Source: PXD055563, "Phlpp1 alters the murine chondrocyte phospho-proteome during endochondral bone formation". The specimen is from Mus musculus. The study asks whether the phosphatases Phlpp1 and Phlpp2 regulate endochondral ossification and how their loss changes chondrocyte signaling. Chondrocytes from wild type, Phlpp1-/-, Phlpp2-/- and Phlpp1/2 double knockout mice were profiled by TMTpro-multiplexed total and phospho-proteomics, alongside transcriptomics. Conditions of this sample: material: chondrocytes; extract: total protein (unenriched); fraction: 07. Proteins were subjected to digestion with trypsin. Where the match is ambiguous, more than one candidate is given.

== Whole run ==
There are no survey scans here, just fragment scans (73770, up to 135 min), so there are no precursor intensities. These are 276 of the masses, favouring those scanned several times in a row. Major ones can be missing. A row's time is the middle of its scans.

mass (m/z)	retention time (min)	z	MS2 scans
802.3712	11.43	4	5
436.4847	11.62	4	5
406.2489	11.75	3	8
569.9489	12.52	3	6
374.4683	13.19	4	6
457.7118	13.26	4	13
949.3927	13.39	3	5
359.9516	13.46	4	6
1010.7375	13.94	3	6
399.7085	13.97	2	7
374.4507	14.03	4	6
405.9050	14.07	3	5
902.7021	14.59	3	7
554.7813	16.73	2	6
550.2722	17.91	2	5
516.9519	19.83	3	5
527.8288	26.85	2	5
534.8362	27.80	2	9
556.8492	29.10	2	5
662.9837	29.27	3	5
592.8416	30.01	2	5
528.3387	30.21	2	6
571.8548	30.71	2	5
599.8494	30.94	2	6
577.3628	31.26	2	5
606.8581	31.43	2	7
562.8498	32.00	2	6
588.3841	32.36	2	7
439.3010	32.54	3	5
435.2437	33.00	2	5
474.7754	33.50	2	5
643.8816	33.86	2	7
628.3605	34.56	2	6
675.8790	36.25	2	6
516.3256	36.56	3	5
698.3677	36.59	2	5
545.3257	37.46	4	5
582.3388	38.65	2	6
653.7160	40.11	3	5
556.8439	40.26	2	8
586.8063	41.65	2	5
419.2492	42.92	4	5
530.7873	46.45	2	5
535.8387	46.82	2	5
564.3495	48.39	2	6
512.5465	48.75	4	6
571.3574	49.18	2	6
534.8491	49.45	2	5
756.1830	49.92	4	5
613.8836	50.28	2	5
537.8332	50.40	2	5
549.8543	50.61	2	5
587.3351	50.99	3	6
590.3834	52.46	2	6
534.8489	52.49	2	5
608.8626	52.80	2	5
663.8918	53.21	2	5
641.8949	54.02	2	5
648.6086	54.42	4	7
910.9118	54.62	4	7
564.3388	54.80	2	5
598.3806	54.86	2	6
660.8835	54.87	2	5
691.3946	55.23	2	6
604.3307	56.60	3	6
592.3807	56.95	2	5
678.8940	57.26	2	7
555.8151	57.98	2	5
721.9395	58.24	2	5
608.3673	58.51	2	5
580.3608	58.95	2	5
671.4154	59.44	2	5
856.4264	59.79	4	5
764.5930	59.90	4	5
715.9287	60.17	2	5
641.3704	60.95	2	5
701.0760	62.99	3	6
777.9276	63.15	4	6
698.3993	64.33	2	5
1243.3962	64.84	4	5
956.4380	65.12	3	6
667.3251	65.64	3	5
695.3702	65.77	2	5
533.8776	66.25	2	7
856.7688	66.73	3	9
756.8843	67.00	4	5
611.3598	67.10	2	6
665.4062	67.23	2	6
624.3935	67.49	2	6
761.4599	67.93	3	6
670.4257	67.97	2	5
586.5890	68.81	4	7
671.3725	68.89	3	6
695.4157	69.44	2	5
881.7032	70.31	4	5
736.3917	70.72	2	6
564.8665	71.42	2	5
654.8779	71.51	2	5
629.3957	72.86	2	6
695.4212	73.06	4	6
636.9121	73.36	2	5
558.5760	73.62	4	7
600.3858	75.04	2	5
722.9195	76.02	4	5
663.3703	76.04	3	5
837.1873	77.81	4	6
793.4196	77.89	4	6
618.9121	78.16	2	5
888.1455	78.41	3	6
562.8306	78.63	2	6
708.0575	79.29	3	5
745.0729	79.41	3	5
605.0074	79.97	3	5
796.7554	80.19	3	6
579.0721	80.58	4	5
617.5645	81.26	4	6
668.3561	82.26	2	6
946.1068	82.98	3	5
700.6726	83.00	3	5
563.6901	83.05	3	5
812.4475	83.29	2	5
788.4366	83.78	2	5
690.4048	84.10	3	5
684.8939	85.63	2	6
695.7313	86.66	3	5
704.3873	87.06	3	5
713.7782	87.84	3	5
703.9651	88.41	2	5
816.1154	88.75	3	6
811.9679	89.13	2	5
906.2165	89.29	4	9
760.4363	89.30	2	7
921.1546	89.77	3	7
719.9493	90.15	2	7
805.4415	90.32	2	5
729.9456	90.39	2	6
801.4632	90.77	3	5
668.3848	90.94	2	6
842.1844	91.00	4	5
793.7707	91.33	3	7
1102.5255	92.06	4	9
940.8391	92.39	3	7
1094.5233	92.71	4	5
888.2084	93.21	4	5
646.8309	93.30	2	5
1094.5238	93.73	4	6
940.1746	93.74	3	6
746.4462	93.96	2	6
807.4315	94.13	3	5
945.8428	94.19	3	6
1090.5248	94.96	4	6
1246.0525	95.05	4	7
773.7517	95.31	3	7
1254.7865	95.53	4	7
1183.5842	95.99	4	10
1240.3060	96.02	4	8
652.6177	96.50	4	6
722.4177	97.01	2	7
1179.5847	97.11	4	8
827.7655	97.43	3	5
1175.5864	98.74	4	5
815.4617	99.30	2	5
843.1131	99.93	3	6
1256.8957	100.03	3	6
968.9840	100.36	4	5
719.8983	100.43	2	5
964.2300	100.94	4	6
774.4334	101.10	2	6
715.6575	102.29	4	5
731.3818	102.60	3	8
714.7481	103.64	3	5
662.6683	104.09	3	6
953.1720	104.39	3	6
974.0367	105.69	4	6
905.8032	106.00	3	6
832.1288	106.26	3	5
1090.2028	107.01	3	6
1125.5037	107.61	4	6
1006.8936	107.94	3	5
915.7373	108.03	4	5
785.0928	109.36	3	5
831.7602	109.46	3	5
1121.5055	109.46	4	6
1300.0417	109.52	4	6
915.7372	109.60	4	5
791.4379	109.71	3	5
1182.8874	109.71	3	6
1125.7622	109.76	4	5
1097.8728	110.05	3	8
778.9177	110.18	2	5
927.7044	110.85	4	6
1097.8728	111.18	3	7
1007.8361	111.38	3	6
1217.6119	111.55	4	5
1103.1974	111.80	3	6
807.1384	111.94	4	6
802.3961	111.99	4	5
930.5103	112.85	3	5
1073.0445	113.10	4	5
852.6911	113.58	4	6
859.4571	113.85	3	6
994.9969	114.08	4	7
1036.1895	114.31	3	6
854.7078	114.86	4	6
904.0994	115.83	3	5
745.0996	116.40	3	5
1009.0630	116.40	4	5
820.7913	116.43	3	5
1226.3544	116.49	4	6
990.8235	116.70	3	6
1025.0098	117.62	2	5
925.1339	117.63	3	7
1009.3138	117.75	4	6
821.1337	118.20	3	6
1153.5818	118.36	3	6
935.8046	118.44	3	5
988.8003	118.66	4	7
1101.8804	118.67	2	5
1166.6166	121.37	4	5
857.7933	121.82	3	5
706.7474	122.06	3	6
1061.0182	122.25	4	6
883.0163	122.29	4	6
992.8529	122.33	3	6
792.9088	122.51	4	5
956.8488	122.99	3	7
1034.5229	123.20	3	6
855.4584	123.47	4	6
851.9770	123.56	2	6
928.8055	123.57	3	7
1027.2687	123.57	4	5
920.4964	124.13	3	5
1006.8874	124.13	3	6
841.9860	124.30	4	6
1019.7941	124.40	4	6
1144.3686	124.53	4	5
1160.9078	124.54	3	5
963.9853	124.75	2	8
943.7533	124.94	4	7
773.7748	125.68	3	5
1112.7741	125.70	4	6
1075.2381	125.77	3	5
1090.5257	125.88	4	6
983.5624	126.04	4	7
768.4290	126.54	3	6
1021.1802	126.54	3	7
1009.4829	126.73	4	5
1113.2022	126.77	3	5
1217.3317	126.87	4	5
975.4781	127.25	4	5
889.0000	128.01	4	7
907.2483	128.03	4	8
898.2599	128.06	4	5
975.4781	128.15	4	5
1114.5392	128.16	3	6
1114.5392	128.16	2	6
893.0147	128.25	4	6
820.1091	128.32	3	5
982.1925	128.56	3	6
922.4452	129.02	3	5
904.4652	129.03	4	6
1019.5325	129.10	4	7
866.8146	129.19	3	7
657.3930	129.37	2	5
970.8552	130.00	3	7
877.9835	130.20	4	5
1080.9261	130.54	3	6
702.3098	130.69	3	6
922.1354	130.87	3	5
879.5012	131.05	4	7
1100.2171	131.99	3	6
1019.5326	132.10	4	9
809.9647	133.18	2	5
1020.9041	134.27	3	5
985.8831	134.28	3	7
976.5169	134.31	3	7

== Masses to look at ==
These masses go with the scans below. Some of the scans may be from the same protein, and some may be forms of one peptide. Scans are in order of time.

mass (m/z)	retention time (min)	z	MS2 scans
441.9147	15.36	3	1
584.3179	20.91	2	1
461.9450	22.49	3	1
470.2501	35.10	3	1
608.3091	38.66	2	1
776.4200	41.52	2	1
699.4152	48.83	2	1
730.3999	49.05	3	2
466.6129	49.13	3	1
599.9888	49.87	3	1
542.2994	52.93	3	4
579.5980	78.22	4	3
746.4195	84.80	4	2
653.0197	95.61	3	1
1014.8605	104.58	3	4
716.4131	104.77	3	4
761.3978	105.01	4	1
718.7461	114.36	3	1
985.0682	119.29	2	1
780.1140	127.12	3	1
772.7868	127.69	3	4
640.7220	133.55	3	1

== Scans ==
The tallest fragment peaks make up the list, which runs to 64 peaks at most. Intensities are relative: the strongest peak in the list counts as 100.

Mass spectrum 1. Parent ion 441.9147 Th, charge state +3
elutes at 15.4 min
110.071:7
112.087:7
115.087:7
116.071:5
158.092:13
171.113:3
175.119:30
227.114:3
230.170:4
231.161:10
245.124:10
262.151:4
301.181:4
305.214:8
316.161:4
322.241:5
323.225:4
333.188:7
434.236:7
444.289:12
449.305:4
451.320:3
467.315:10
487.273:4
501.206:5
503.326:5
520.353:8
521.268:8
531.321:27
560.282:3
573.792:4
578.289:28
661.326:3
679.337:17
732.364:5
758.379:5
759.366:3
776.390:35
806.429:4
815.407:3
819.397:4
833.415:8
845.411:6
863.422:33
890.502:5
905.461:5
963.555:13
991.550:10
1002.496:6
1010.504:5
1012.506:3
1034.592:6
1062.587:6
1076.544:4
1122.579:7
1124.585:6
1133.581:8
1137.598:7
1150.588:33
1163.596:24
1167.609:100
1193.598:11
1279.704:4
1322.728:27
Ranked matches:
  [+304.2071]-RSPTGSTASR	0.99
Ions assigned: {"y_1": 175.119, "y_2": 262.151, "y_3": 333.188, "y_4": 434.236, "y_5": 521.268, "y_6": 578.289, "y_7": 679.337, "y_8": 776.390, "y_9": 863.422, "b_1++": 231.161, "b_6": 890.502, "b_7": 991.550, "b_8": 1062.587, "y_1-NH3": 158.092, "y_2-NH3": 245.124, "y_3-NH3": 316.161, "y_6-H2O": 560.282, "y_7-H2O": 661.326, "y_8-H2O": 758.379, "y_8-NH3": 759.366, "y_9-H2O": 845.411, "b_2-NH3": 531.321, "b_7-H2O++": 487.273, "a_2": 520.353, "a_7": 963.555, "a_8": 1034.592, "imm R-NH3": 112.087, "tag ion": 305.214}

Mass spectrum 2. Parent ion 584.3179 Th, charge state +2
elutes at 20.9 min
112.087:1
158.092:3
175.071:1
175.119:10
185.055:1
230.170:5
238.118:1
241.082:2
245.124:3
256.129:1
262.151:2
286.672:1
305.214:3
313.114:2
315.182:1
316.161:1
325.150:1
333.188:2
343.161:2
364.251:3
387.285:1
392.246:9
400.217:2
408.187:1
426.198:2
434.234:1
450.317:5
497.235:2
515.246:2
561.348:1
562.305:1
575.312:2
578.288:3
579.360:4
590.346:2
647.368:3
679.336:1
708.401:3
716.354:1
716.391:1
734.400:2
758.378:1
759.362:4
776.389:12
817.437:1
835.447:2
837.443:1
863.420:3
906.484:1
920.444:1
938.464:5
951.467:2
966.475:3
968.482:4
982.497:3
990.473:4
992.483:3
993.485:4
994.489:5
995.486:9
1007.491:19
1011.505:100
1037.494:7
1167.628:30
Against scan 1, the neutral mass is about 156.10 Da lighter. Shared peaks include scan 1's y_1, y_2, y_3, y_4, y_6, y_7 and y_8. Shifted by that mass: that scan's b_6 to 734.400 (b_5 here), b_7 to 835.447 (b_6 here), b_8 to 906.484 (b_7 here).
Ranked matches:
  [+304.2071]-SPTGSTASR	0.99
Ions assigned: {"y_1": 175.119, "y_2": 262.151, "y_3": 333.188, "y_4": 434.234, "y_6": 578.288, "y_7": 679.336, "y_8": 776.389, "b_1": 392.246, "b_3": 590.346, "b_4": 647.368, "b_5": 734.400, "b_6": 835.447, "b_7": 906.484, "y_1-NH3": 158.092, "y_2-NH3": 245.124, "y_3-NH3": 316.161, "y_8-H2O": 758.378, "y_8-NH3": 759.362, "b_5-H2O": 716.391, "b_6-H2O": 817.437, "a_1": 364.251, "precursor-H2O++": 575.312, "precursor": 1167.628, "int. PTG-H2O": 238.118, "int. PTG": 256.129, "int. PTGS": 343.161, "int. PTGSTA": 515.246, "imm R-NH3": 112.087, "tag ion": 305.214}

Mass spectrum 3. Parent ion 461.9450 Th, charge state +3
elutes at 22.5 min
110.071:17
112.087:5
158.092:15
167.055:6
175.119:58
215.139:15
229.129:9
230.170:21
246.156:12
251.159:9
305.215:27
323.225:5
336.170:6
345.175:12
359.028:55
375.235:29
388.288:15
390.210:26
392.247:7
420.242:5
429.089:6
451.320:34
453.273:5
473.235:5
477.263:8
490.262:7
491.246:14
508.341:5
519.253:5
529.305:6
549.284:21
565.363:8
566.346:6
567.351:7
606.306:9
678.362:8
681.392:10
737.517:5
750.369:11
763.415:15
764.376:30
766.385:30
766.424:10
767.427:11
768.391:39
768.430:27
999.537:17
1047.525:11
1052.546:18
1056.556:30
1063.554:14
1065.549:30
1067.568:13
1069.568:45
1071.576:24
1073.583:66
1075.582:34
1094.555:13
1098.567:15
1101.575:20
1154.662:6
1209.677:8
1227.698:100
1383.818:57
Ranked matches:
  [+304.2071]-K[+304.2071]QEGSAR	0.90
Ions assigned: {"y_1": 175.119, "y_2": 246.156, "y_4": 390.210, "y_5": 519.253, "b_1": 737.517, "y_1-NH3": 158.092, "y_2-NH3": 229.129, "precursor": 1383.818, "imm R-NH3": 112.087, "tag ion": 305.215}

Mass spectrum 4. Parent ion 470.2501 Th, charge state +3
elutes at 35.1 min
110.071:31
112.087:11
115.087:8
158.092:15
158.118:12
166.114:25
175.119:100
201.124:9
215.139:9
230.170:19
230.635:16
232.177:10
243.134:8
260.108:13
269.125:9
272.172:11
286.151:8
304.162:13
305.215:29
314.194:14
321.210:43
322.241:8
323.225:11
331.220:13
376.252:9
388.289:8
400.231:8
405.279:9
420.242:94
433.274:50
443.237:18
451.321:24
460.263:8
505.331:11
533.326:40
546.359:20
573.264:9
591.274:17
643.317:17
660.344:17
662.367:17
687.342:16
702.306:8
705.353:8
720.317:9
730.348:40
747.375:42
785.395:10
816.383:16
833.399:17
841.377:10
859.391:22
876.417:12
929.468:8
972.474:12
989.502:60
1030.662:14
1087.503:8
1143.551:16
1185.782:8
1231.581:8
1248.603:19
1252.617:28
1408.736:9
Ranked matches:
  [+304.2071]-DLESAEERR	0.99
Ions assigned: {"y_1": 175.119, "y_2": 331.220, "y_2++": 166.114, "y_3": 460.263, "y_3++": 230.635, "y_5": 660.344, "y_6": 747.375, "y_7": 876.417, "y_8": 989.502, "b_1": 420.242, "b_2": 533.326, "b_3": 662.367, "y_1-NH3": 158.092, "y_2-NH3": 314.194, "y_3-NH3": 443.237, "y_4-H2O++": 286.151, "y_5-NH3": 643.317, "y_6-NH3": 730.348, "y_7-NH3": 859.391, "y_8-NH3": 972.474, "a_2": 505.331, "precursor": 1408.736, "int. LE-CO": 215.139, "int. LE": 243.134, "imm R-NH3": 112.087, "tag ion": 305.215}

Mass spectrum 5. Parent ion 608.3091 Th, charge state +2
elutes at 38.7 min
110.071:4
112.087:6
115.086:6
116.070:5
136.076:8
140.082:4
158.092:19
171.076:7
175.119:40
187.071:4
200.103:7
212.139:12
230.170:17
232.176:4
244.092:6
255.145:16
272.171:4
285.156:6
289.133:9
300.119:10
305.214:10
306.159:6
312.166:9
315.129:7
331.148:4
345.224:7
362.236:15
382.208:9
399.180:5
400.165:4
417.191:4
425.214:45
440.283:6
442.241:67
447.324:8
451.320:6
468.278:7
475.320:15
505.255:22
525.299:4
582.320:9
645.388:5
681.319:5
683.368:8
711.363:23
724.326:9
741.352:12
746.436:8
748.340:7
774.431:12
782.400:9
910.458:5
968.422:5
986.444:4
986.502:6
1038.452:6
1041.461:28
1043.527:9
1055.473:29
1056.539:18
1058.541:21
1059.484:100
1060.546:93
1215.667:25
Ranked matches:
  [+304.2071]-YGGEAQMR	0.99
Ions assigned: {"y_1": 175.119, "y_2": 306.159, "y_4": 505.255, "y_7": 748.340, "b_1": 468.278, "b_2": 525.299, "b_3": 582.320, "b_4": 711.363, "b_5": 782.400, "b_6": 910.458, "y_1-NH3": 158.092, "y_2-NH3": 289.133, "y_3-NH3": 417.191, "a_1": 440.283, "a_4": 683.368, "imm R-NH3": 112.087, "imm Y": 136.076, "tag ion": 305.214}

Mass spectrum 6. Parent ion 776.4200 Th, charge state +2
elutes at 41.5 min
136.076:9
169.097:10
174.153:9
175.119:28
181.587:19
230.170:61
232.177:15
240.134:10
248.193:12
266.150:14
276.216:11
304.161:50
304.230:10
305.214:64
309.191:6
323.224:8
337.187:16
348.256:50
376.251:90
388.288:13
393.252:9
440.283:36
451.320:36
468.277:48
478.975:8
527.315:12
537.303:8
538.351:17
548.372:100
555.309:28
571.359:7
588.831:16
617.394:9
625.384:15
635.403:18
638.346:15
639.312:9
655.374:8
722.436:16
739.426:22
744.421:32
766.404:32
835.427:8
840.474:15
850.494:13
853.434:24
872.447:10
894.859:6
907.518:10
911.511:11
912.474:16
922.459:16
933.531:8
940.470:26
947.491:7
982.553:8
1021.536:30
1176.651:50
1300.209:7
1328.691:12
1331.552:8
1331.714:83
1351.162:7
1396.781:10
Ranked matches:
  [+304.2071]-YSM[+15.9949]QSSPK[+304.2071]	0.99
Ions assigned: {"y_1": 451.320, "y_2": 548.372, "y_3": 635.403, "y_4": 722.436, "y_5": 850.494, "b_1": 468.277, "b_2": 555.309, "y_3-H2O": 617.394, "y_6-CH4SO": 933.531, "b_2-H2O": 537.303, "b_3-CH4SO": 638.346, "b_4-CH4SO": 766.404, "b_5-CH4SO": 853.434, "b_6-CH4SO": 940.470, "a_1": 440.283, "a_2": 527.315, "precursor-CH4SO++": 744.421, "imm Y": 136.076, "tag ion": 305.214}
Likely also present: [+304.2071]-APPAATNSSK[+304.2071], charge 2, m/z 776.45; its peaks: y_2 538.351, y_3 625.384, y_4 739.426, y_5 840.474, y_6 911.511, y_7 982.553, y_9 1176.651

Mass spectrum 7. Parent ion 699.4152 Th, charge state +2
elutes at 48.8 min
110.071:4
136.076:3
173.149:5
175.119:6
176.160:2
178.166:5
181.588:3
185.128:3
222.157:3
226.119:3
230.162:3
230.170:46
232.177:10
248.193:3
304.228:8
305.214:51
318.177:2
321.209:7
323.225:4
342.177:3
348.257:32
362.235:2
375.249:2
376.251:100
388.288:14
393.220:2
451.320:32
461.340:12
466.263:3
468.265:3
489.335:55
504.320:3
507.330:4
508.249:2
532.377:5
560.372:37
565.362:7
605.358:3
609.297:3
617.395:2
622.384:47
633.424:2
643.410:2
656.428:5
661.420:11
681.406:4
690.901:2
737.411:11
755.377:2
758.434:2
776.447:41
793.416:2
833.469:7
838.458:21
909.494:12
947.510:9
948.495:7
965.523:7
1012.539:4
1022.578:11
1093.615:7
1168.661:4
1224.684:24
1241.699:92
Ranked matches:
  [+304.2071]-ALATDGNK[+304.2071]	0.99
Ions assigned: {"y_1": 451.320, "y_2": 565.362, "y_3": 622.384, "y_4": 737.411, "y_5": 838.458, "y_6": 909.494, "y_7": 1022.578, "b_1": 376.251, "b_2": 489.335, "b_3": 560.372, "b_4": 661.420, "b_5": 776.447, "b_6": 833.469, "b_7": 947.510, "y_3-NH3": 605.358, "b_4-H2O": 643.410, "b_5-H2O": 758.434, "a_1": 348.257, "a_2": 461.340, "a_3": 532.377, "a_4": 633.424, "precursor-NH3++": 690.901, "int. LA": 185.128, "tag ion": 305.214}

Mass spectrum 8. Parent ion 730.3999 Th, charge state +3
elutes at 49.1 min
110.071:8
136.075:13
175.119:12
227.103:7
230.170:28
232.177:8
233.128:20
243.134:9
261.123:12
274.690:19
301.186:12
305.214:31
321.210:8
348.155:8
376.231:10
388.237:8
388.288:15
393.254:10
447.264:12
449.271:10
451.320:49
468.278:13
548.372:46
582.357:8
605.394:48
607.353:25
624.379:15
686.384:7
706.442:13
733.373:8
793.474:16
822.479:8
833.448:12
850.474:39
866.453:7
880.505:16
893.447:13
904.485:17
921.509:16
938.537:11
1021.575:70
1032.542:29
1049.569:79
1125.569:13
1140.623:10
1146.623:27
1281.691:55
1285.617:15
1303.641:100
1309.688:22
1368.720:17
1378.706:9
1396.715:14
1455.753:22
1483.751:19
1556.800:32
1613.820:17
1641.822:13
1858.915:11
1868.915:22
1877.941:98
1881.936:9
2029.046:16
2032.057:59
Ranked matches:
  [+304.2071]-YRPEAQPYSSTGPK[+304.2071]	0.99
Ions assigned: {"y_1": 451.320, "y_2": 548.372, "y_2++": 274.690, "y_3": 605.394, "y_4": 706.442, "y_5": 793.474, "y_6": 880.505, "y_8": 1140.623, "b_1": 468.278, "b_2": 624.379, "b_4": 850.474, "b_5": 921.509, "b_6": 1049.569, "b_7": 1146.623, "b_8": 1309.688, "b_9": 1396.715, "b_10": 1483.751, "b_12": 1641.822, "y_5-H2O++": 388.237, "b_2-NH3": 607.353, "b_4-NH3": 833.448, "b_5-NH3": 904.485, "b_6-NH3": 1032.542, "b_9-H2O": 1378.706, "b_10-H2O++": 733.373, "a_4": 822.479, "a_6": 1021.575, "a_8": 1281.691, "a_9": 1368.720, "a_10": 1455.753, "a_12": 1613.820, "int. PE": 227.103, "int. PY-CO": 233.128, "int. PY": 261.123, "int. PYS": 348.155, "imm Y": 136.075, "tag ion": 305.214}

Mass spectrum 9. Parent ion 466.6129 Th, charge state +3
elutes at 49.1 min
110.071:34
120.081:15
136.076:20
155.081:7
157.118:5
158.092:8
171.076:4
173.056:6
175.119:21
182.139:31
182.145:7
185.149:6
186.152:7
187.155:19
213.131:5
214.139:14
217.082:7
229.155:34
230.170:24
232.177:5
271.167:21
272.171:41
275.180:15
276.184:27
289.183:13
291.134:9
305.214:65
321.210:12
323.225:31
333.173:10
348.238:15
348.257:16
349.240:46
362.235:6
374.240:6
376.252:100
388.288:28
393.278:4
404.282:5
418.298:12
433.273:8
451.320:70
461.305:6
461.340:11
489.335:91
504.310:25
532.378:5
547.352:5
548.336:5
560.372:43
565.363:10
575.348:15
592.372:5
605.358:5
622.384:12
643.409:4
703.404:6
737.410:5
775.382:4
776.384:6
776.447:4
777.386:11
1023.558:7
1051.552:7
The same neutral mass as scan 7, in a different charge state and at about the same time. Recurring here: that scan's b_1, b_2, b_3, b_5, y_1, y_2, y_3 and y_4.
Ranked matches:
  [+304.2071]-ALATDGNK[+304.2071]	0.99
Ions assigned: {"y_1": 451.320, "y_2": 565.363, "y_3": 622.384, "y_4": 737.410, "b_1": 376.252, "b_2": 489.335, "b_3": 560.372, "b_5": 776.447, "y_2-H2O": 547.352, "y_2-NH3": 548.336, "y_3-NH3": 605.358, "b_4-H2O": 643.409, "a_1": 348.257, "a_2": 461.340, "a_3": 532.378, "tag ion": 305.214}

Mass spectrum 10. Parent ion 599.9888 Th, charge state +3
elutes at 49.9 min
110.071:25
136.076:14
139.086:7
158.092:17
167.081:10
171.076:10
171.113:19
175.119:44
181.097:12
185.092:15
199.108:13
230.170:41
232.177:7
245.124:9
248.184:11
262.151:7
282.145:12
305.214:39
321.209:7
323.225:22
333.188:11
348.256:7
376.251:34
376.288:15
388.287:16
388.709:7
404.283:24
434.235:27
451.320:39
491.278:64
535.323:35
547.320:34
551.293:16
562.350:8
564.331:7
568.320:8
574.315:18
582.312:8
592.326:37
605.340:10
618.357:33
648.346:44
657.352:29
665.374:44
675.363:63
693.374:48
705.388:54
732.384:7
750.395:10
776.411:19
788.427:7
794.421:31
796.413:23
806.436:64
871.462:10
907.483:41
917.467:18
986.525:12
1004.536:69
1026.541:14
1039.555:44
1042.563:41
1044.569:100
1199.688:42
Ranked matches:
  [+304.2071]-ADTTTPTTSAITASR	0.99
Ions assigned: {"y_1": 175.119, "y_2": 262.151, "y_3": 333.188, "y_4": 434.235, "y_5": 547.320, "y_6": 618.357, "y_7": 705.388, "y_8": 806.436, "y_9": 907.483, "y_10": 1004.536, "b_1": 376.251, "b_2": 491.278, "b_3": 592.326, "b_4": 693.374, "b_5": 794.421, "y_1-NH3": 158.092, "y_2-NH3": 245.124, "y_8-H2O": 788.427, "y_10-H2O": 986.525, "b_3-H2O": 574.315, "b_4-H2O": 675.363, "b_5-H2O": 776.411, "a_1": 348.256, "a_3": 564.331, "a_4": 665.374, "int. TP-CO": 171.113, "int. TP-H2O": 181.097, "int. TP": 199.108, "tag ion": 305.214}

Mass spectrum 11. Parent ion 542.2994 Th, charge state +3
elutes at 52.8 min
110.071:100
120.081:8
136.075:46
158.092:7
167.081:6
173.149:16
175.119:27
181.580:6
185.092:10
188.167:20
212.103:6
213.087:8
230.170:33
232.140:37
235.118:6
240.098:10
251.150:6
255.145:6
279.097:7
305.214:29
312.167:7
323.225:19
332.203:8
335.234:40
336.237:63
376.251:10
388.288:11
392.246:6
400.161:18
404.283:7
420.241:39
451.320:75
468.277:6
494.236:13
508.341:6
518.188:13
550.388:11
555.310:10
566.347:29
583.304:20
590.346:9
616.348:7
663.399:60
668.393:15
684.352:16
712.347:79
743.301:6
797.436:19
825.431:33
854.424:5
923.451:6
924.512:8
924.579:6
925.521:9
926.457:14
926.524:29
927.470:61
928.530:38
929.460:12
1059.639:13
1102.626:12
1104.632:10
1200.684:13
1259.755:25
Ranked matches:
  [+304.2071]-N[+0.9840]YELHPDK[+304.2071]	0.99
Ions assigned: {"y_1": 451.320, "y_2": 566.347, "y_3": 663.399, "y_3++": 332.203, "b_1": 420.241, "b_2": 583.304, "b_3": 712.347, "b_4": 825.431, "a_1": 392.246, "a_2": 555.310, "a_3": 684.352, "a_4": 797.436, "imm H": 110.071, "imm Y": 136.075, "tag ion": 305.214}

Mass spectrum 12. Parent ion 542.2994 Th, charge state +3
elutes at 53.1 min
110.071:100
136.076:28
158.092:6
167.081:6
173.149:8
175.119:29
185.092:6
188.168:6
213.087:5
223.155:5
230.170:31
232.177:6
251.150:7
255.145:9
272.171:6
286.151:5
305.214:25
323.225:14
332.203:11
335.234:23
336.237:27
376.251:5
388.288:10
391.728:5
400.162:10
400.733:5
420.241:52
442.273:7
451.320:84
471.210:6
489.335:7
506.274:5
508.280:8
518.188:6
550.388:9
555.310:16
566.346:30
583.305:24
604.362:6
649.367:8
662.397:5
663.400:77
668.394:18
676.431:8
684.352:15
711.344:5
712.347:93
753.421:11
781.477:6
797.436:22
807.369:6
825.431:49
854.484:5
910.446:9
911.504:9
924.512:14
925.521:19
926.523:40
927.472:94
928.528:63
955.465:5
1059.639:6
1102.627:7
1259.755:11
The same precursor as scan 11 and at about the same time. Shared peaks include scan 11's b_1, b_2, b_3, b_4, y_1, y_2, y_3 and y_3++.
Ranked matches:
  [+304.2071]-N[+0.9840]YELHPDK[+304.2071]	0.99
Ions assigned: {"y_1": 451.320, "y_2": 566.346, "y_3": 663.400, "y_3++": 332.203, "y_4++": 400.733, "b_1": 420.241, "b_2": 583.305, "b_3": 712.347, "b_4": 825.431, "y_4-H2O++": 391.728, "a_2": 555.310, "a_3": 684.352, "a_4": 797.436, "int. PD-CO": 185.092, "int. PD": 213.087, "int. LH-CO": 223.155, "int. LH": 251.150, "imm H": 110.071, "imm Y": 136.076, "tag ion": 305.214}

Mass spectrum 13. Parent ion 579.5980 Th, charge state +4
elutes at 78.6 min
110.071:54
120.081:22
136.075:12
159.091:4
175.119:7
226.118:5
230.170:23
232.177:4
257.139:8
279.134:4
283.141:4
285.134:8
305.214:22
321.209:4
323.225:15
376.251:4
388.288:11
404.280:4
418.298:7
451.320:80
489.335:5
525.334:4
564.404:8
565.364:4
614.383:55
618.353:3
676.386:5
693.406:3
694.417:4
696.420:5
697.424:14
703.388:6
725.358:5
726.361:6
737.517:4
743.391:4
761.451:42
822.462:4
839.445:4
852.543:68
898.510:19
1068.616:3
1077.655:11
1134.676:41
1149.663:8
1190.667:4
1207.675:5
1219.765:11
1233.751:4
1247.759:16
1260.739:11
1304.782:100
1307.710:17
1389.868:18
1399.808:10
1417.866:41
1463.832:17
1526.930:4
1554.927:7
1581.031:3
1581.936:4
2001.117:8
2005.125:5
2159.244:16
Ranked matches:
  [+304.2071]-K[+304.2071]DPQGLGLHFYK[+304.2071]	0.99
Ions assigned: {"y_1": 451.320, "y_2": 614.383, "y_3": 761.451, "y_4": 898.510, "y_6": 1068.616, "y_10": 1463.832, "b_1": 737.517, "b_2": 852.543, "b_4": 1077.655, "b_5": 1134.676, "b_6": 1247.759, "b_7": 1304.782, "b_8": 1417.866, "b_9": 1554.927, "a_6": 1219.765, "a_8": 1389.868, "a_9": 1526.930, "int. PQ": 226.118, "int. HF-CO": 257.139, "int. PQG": 283.141, "int. HF": 285.134, "imm H": 110.071, "imm F": 120.081, "imm Y": 136.075, "tag ion": 305.214}

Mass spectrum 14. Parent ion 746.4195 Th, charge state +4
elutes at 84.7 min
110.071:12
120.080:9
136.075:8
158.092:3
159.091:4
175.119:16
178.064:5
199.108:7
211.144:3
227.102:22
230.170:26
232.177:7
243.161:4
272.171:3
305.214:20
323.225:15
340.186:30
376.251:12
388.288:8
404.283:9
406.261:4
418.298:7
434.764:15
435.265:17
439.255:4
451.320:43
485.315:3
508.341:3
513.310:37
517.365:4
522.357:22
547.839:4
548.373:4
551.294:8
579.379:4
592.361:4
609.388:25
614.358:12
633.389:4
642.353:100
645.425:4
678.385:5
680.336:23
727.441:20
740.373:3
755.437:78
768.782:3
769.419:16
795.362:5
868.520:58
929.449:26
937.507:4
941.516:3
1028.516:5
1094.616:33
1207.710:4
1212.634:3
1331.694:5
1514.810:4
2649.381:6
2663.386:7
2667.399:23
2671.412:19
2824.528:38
Ranked matches:
  [+304.2071]-VK[+304.2071]EESSSISSLK[+304.2071]DEFTQR	0.90
Ions assigned: {"y_1": 175.119, "y_4": 551.294, "y_5": 680.336, "y_6": 795.362, "y_10": 1514.810, "b_1": 404.283, "b_4++": 547.839, "b_7++": 678.385, "y_1-NH3": 158.092, "imm F": 120.080, "tag ion": 305.214}
Likely also present: [+304.2071]-AHEILPELVC[+57.0215]C[+57.0215]SAK[+304.2071], charge 3, m/z 745.74; its peaks: y_1 451.320, b_2 513.310, y_2 522.357, y_3 609.388, b_3 642.353, b_4 755.437, y_4 769.419, b_5 868.520, y_5 929.449, y_6 1028.516, b_7 1094.616

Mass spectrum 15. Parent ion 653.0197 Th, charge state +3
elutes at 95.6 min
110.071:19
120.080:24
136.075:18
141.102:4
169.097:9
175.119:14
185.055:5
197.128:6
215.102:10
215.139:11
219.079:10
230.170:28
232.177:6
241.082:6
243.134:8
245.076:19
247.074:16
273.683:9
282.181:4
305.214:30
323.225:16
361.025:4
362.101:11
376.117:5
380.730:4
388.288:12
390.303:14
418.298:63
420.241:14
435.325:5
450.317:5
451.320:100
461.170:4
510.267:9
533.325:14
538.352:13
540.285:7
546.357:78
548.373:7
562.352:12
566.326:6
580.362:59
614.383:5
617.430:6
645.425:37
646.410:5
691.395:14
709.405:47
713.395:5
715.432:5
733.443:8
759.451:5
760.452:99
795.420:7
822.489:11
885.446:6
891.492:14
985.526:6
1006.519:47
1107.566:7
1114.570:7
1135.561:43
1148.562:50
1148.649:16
Ranked matches:
  [+304.2071]-LQVDMDELEEK[+304.2071]	0.99
Ions assigned: {"y_1": 451.320, "y_2": 580.362, "y_3": 709.405, "y_4": 822.489, "b_1": 418.298, "b_2": 546.357, "b_3": 645.425, "b_4": 760.452, "b_5": 891.492, "b_6": 1006.519, "b_7": 1135.561, "y_2-H2O": 562.352, "y_3-H2O": 691.395, "a_1": 390.303, "a_3": 617.430, "a_7": 1107.566, "int. VD": 215.102, "int. EL-CO": 215.139, "int. DM-CO": 219.079, "int. EL": 243.134, "int. DE": 245.076, "int. DM": 247.074, "int. DMD": 362.101, "int. MDE": 376.117, "int. VDMD": 461.170, "tag ion": 305.214}

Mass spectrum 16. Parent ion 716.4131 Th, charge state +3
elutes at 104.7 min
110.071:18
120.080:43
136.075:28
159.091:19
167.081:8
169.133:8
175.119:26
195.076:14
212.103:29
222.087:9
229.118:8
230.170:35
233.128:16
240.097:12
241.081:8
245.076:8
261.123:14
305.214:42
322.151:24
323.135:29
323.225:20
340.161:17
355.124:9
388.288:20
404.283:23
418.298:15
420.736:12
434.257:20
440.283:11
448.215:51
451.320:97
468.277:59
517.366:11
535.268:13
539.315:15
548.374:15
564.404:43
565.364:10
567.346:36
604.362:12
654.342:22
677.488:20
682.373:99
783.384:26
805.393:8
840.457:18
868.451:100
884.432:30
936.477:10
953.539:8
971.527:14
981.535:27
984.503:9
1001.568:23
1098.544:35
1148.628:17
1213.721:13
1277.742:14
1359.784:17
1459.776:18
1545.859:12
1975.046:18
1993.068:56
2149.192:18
Ranked matches: unassigned

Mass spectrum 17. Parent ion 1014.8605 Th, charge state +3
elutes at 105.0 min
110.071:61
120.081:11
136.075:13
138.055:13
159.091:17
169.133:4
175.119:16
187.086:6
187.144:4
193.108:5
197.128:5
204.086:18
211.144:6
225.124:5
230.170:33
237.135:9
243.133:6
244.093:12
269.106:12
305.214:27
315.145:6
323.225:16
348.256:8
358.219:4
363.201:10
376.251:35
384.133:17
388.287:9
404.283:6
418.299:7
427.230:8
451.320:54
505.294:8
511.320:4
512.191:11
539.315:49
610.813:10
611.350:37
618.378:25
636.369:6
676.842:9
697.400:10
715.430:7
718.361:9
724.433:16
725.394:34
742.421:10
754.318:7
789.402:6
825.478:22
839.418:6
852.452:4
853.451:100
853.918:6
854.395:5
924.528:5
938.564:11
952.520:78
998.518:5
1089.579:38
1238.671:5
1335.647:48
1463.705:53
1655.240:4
Ranked matches:
  [+304.2071]-AYWQVHMDQLEVGNELTLC[+57.0215]K[+304.2071]	0.99
Ions assigned: {"y_1": 451.320, "y_2": 611.350, "y_3": 724.433, "y_4": 825.478, "y_5": 938.564, "y_8": 1238.671, "b_1": 376.251, "b_2": 539.315, "b_3": 725.394, "b_4": 853.451, "b_5": 952.520, "b_6": 1089.579, "b_7++": 610.813, "b_8": 1335.647, "b_9": 1463.705, "a_1": 348.256, "a_2": 511.320, "a_3": 697.400, "a_5": 924.528, "int. LE-H2O": 225.124, "int. VH": 237.135, "int. LE": 243.133, "int. DQ": 244.093, "int. HM": 269.106, "int. WQ": 315.145, "int. HMD": 384.133, "int. HMDQ": 512.191, "imm H": 110.071, "imm Y": 136.075, "imm W": 159.091, "tag ion": 305.214}

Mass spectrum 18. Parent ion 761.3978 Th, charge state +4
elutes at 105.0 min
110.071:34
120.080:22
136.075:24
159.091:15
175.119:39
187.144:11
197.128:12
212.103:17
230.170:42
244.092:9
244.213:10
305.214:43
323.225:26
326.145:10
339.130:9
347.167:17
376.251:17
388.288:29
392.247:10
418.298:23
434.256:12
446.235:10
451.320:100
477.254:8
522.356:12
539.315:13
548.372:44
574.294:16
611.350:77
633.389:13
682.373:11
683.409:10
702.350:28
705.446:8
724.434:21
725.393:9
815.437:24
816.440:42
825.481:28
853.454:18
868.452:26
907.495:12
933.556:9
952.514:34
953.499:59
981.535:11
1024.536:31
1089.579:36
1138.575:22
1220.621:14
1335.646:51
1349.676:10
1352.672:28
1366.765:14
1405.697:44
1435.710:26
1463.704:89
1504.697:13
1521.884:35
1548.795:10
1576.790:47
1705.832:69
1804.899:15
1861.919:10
The same neutral mass as scan 17, at another charge and at about the same time. The peaks in common include that scan's b_5, b_6, b_8, b_9, y_1, y_2, y_3 and y_4.
Ranked matches:
  [+304.2071]-AYWQVHMDQLEVGNELTLC[+57.0215]K[+304.2071]	0.99
Ions assigned: {"y_1": 451.320, "y_2": 611.350, "y_3": 724.434, "y_4": 825.481, "b_1": 376.251, "b_2": 539.315, "b_3": 725.393, "b_4": 853.454, "b_5": 952.514, "b_6": 1089.579, "b_7": 1220.621, "b_8": 1335.646, "b_9": 1463.704, "b_10": 1576.790, "b_11": 1705.832, "b_12": 1804.899, "b_13": 1861.919, "a_9": 1435.710, "a_10": 1548.795, "int. DQ": 244.092, "imm H": 110.071, "imm Y": 136.075, "imm W": 159.091, "tag ion": 305.214}

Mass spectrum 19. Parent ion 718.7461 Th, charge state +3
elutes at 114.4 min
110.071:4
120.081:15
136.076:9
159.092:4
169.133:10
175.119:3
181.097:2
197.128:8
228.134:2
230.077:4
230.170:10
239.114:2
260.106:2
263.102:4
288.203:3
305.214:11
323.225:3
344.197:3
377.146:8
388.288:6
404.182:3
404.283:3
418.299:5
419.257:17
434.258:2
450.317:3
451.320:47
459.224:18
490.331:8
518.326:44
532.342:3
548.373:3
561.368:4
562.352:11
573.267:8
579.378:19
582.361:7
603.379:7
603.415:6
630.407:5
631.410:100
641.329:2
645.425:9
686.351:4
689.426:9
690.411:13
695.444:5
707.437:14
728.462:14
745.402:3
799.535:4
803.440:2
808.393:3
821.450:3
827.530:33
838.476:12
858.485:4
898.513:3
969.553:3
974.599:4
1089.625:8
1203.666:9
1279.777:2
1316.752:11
Ranked matches:
  [+304.2071]-NVLPVFDNLMQQK[+304.2071]	0.99
Ions assigned: {"y_1": 451.320, "y_2": 579.378, "y_3": 707.437, "y_4": 838.476, "b_1": 419.257, "b_2": 518.326, "b_3": 631.410, "b_4": 728.462, "b_5": 827.530, "b_6": 974.599, "b_7": 1089.625, "b_8": 1203.666, "b_9": 1316.752, "y_2-H2O": 561.368, "y_2-NH3": 562.352, "y_3-H2O": 689.426, "y_3-NH3": 690.411, "y_4-NH3": 821.450, "a_2": 490.331, "a_3": 603.415, "a_5": 799.535, "int. PV-CO": 169.133, "int. PV": 197.128, "int. NL": 228.134, "int. DN": 230.077, "int. MQ": 260.106, "int. FD": 263.102, "int. PVF": 344.197, "int. FDN": 377.146, "int. PVFD": 459.224, "int. PVFDN": 573.267, "int. PVFDNL": 686.351, "imm F": 120.081, "tag ion": 305.214}

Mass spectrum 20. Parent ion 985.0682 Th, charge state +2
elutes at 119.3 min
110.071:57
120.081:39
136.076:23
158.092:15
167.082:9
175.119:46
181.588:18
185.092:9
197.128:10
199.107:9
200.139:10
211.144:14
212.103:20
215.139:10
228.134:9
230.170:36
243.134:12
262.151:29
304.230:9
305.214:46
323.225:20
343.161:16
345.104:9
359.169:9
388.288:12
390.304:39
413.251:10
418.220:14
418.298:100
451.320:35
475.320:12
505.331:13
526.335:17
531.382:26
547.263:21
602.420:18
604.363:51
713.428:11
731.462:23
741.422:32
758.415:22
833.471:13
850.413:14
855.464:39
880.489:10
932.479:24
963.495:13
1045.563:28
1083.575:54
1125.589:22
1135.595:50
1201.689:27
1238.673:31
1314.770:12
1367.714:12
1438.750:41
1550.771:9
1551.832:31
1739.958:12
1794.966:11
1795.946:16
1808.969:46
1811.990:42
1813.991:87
Ranked matches:
  [+304.2071]-LIAELGSTSITSLGFR	0.90
Ions assigned: {"y_1": 175.119, "y_8": 880.489, "y_11": 1125.589, "y_12": 1238.673, "y_13": 1367.714, "y_14": 1438.750, "y_15": 1551.832, "b_1": 418.298, "b_2": 531.382, "b_3": 602.420, "b_4": 731.462, "y_1-NH3": 158.092, "a_1": 390.304, "imm F": 120.081, "tag ion": 305.214}

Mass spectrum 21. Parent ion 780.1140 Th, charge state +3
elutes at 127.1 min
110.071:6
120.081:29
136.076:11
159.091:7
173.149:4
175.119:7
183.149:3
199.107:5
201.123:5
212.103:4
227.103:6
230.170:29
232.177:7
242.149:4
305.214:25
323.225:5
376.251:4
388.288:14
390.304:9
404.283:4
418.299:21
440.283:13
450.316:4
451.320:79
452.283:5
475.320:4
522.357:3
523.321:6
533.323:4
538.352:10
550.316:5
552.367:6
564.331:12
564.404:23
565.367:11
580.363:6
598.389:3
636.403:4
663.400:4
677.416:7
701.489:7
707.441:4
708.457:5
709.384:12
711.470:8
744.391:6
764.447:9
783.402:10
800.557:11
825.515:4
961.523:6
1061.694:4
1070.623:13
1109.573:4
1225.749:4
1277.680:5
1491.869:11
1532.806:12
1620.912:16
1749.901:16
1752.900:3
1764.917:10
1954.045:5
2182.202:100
Ranked matches:
  [+304.2071]-LFAAYNEGIINLLEK[+304.2071] with a sodium ion in place of a proton (+21.982 Da) (unlocalised)	0.90
Ions assigned: {"y_1": 451.320, "y_2": 580.363, "b_1": 418.299, "b_2": 565.367, "b_3": 636.403, "b_4": 707.441, "b_11": 1532.806, "a_1": 390.304, "imm F": 120.081, "imm Y": 136.076, "tag ion": 305.214}

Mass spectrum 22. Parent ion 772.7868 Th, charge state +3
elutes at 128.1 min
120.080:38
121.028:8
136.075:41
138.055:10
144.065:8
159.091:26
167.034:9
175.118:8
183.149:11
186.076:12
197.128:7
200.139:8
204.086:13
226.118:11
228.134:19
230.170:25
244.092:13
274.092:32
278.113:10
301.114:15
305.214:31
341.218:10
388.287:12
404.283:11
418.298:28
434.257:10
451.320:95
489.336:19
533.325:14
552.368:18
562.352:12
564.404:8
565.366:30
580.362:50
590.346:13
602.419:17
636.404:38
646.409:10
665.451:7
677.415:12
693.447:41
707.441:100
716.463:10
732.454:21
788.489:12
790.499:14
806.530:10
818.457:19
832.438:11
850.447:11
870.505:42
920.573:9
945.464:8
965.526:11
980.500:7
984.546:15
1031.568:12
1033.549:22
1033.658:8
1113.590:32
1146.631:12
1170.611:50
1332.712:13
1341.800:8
Relative to scan 21, this peptide measures about 21.98 Da lighter. Shared peaks include scan 21's b_1, b_2, b_3, b_4, y_1 and y_2.
Ranked matches:
  [+304.2071]-LFAAYNEGIINLLEK[+304.2071]	0.99
Ions assigned: {"y_1": 451.320, "y_2": 580.362, "y_3": 693.447, "y_4": 806.530, "y_5": 920.573, "y_6": 1033.658, "b_1": 418.298, "b_2": 565.366, "b_3": 636.404, "b_4": 707.441, "b_5": 870.505, "b_6": 984.546, "b_7": 1113.590, "b_8": 1170.611, "y_2-H2O": 562.352, "int. IN-CO": 200.139, "int. IN": 228.134, "int. NE": 244.092, "int. YN": 278.113, "int. NEG": 301.114, "int. IIN": 341.218, "imm F": 120.080, "imm Y": 136.075, "tag ion": 305.214}

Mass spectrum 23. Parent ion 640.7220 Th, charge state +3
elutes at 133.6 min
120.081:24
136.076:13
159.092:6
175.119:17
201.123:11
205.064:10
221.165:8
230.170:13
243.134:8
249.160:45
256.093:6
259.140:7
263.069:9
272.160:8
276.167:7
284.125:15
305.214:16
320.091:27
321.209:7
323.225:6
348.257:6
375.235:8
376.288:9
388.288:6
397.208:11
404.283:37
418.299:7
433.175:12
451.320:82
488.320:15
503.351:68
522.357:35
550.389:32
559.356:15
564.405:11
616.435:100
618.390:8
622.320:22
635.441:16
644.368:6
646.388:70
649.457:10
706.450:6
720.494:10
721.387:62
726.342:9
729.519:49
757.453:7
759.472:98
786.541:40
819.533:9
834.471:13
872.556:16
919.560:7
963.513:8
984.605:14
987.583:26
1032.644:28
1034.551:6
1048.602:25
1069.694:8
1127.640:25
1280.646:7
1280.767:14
Ranked matches:
  [+304.2071]-VVLLGM[+15.9949]DILSALVTR	0.99
Ions assigned: {"y_1": 175.119, "y_2": 276.167, "y_3": 375.235, "y_4": 488.320, "y_5": 559.356, "y_6": 646.388, "y_7": 759.472, "y_8": 872.556, "y_9": 987.583, "b_1": 404.283, "b_2": 503.351, "b_3": 616.435, "b_4": 729.519, "b_5": 786.541, "b_7": 1048.602, "y_2-NH3": 259.140, "y_11-CH4SO": 1127.640, "b_7-CH4SO": 984.605, "a_1": 376.288, "int. LS": 201.123, "int. GM[+15.9949]": 205.064, "int. M[+15.9949]D": 263.069, "int. LSA": 272.160, "int. GM[+15.9949]D": 320.091, "int. LGM[+15.9949]D": 433.175, "tag ion": 305.214}

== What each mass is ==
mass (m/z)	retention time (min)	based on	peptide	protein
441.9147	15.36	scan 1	[+304.2071]-RSPTGSTASR	Clasp1
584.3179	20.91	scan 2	[+304.2071]-SPTGSTASR	Clasp1
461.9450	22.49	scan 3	[+304.2071]-K[+304.2071]QEGSAR	Psmd3
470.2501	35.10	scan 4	[+304.2071]-DLESAEERR	Psmd3
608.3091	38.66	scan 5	[+304.2071]-YGGEAQMR	Nup155
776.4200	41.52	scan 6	[+304.2071]-YSM[+15.9949]QSSPK[+304.2071]	Ctsd
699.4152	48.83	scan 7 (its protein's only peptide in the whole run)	[+304.2071]-ALATDGNK[+304.2071]	Ifrd1 (rests on one peptide)
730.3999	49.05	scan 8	[+304.2071]-YRPEAQPYSSTGPK[+304.2071]	Tjp1
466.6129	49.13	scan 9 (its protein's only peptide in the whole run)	[+304.2071]-ALATDGNK[+304.2071]	Ifrd1 (rests on one peptide)
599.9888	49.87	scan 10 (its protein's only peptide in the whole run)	[+304.2071]-ADTTTPTTSAITASR	Brd3 (rests on one peptide)
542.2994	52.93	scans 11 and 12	[+304.2071]-N[+0.9840]YELHPDK[+304.2071]	Ctsd
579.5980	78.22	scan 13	[+304.2071]-K[+304.2071]DPQGLGLHFYK[+304.2071]	Nup155
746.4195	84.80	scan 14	[+304.2071]-VK[+304.2071]EESSSISSLK[+304.2071]DEFTQR	Tmf1
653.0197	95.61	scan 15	[+304.2071]-LQVDMDELEEK[+304.2071]	Tmf1
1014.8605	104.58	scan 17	[+304.2071]-AYWQVHMDQLEVGNELTLC[+57.0215]K[+304.2071]	Ctsd
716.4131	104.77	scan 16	unknown	-
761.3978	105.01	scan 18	[+304.2071]-AYWQVHMDQLEVGNELTLC[+57.0215]K[+304.2071]	Ctsd
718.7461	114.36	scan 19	[+304.2071]-NVLPVFDNLMQQK[+304.2071]	Ctsd
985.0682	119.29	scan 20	[+304.2071]-LIAELGSTSITSLGFR	Fam3c
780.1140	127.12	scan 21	[+304.2071]-LFAAYNEGIINLLEK[+304.2071], carrying a sodium ion in place of a proton (+21.982 Da) at an undetermined site	Picalm
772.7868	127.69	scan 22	[+304.2071]-LFAAYNEGIINLLEK[+304.2071]	Picalm
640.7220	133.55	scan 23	[+304.2071]-VVLLGM[+15.9949]DILSALVTR	Clasp1

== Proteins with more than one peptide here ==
- Scans 1, 2 and 23: 3 peptides of CLIP-associating protein 1 (Clasp1, Q80TV8). These scans cover residues 66-80 and 571-580 of its 1535 residues.
- Scans 3 and 4: 2 peptides of 26S proteasome non-ATPase regulatory subunit 3 (Psmd3, P14685). These scans cover residues 2-8 and 500-508 of its 530 residues.
- Scans 5 and 13: 2 peptides of Nuclear pore complex protein Nup155 (Nup155, Q99P88). These scans cover residues 576-583 and 940-951 of its 1391 residues.
- Scans 6, 11, 12, 17, 18 and 19: 4 peptides of Cathepsin D (Ctsd, P18242). These scans cover residues 55-62, 208-220, 266-285 and 344-351 of its 410 residues.
- Scans 14 and 15: 2 peptides of TATA element modulatory factor (Tmf1, B9EKI3). These scans cover residues 487-504 and 640-650 of its 1091 residues.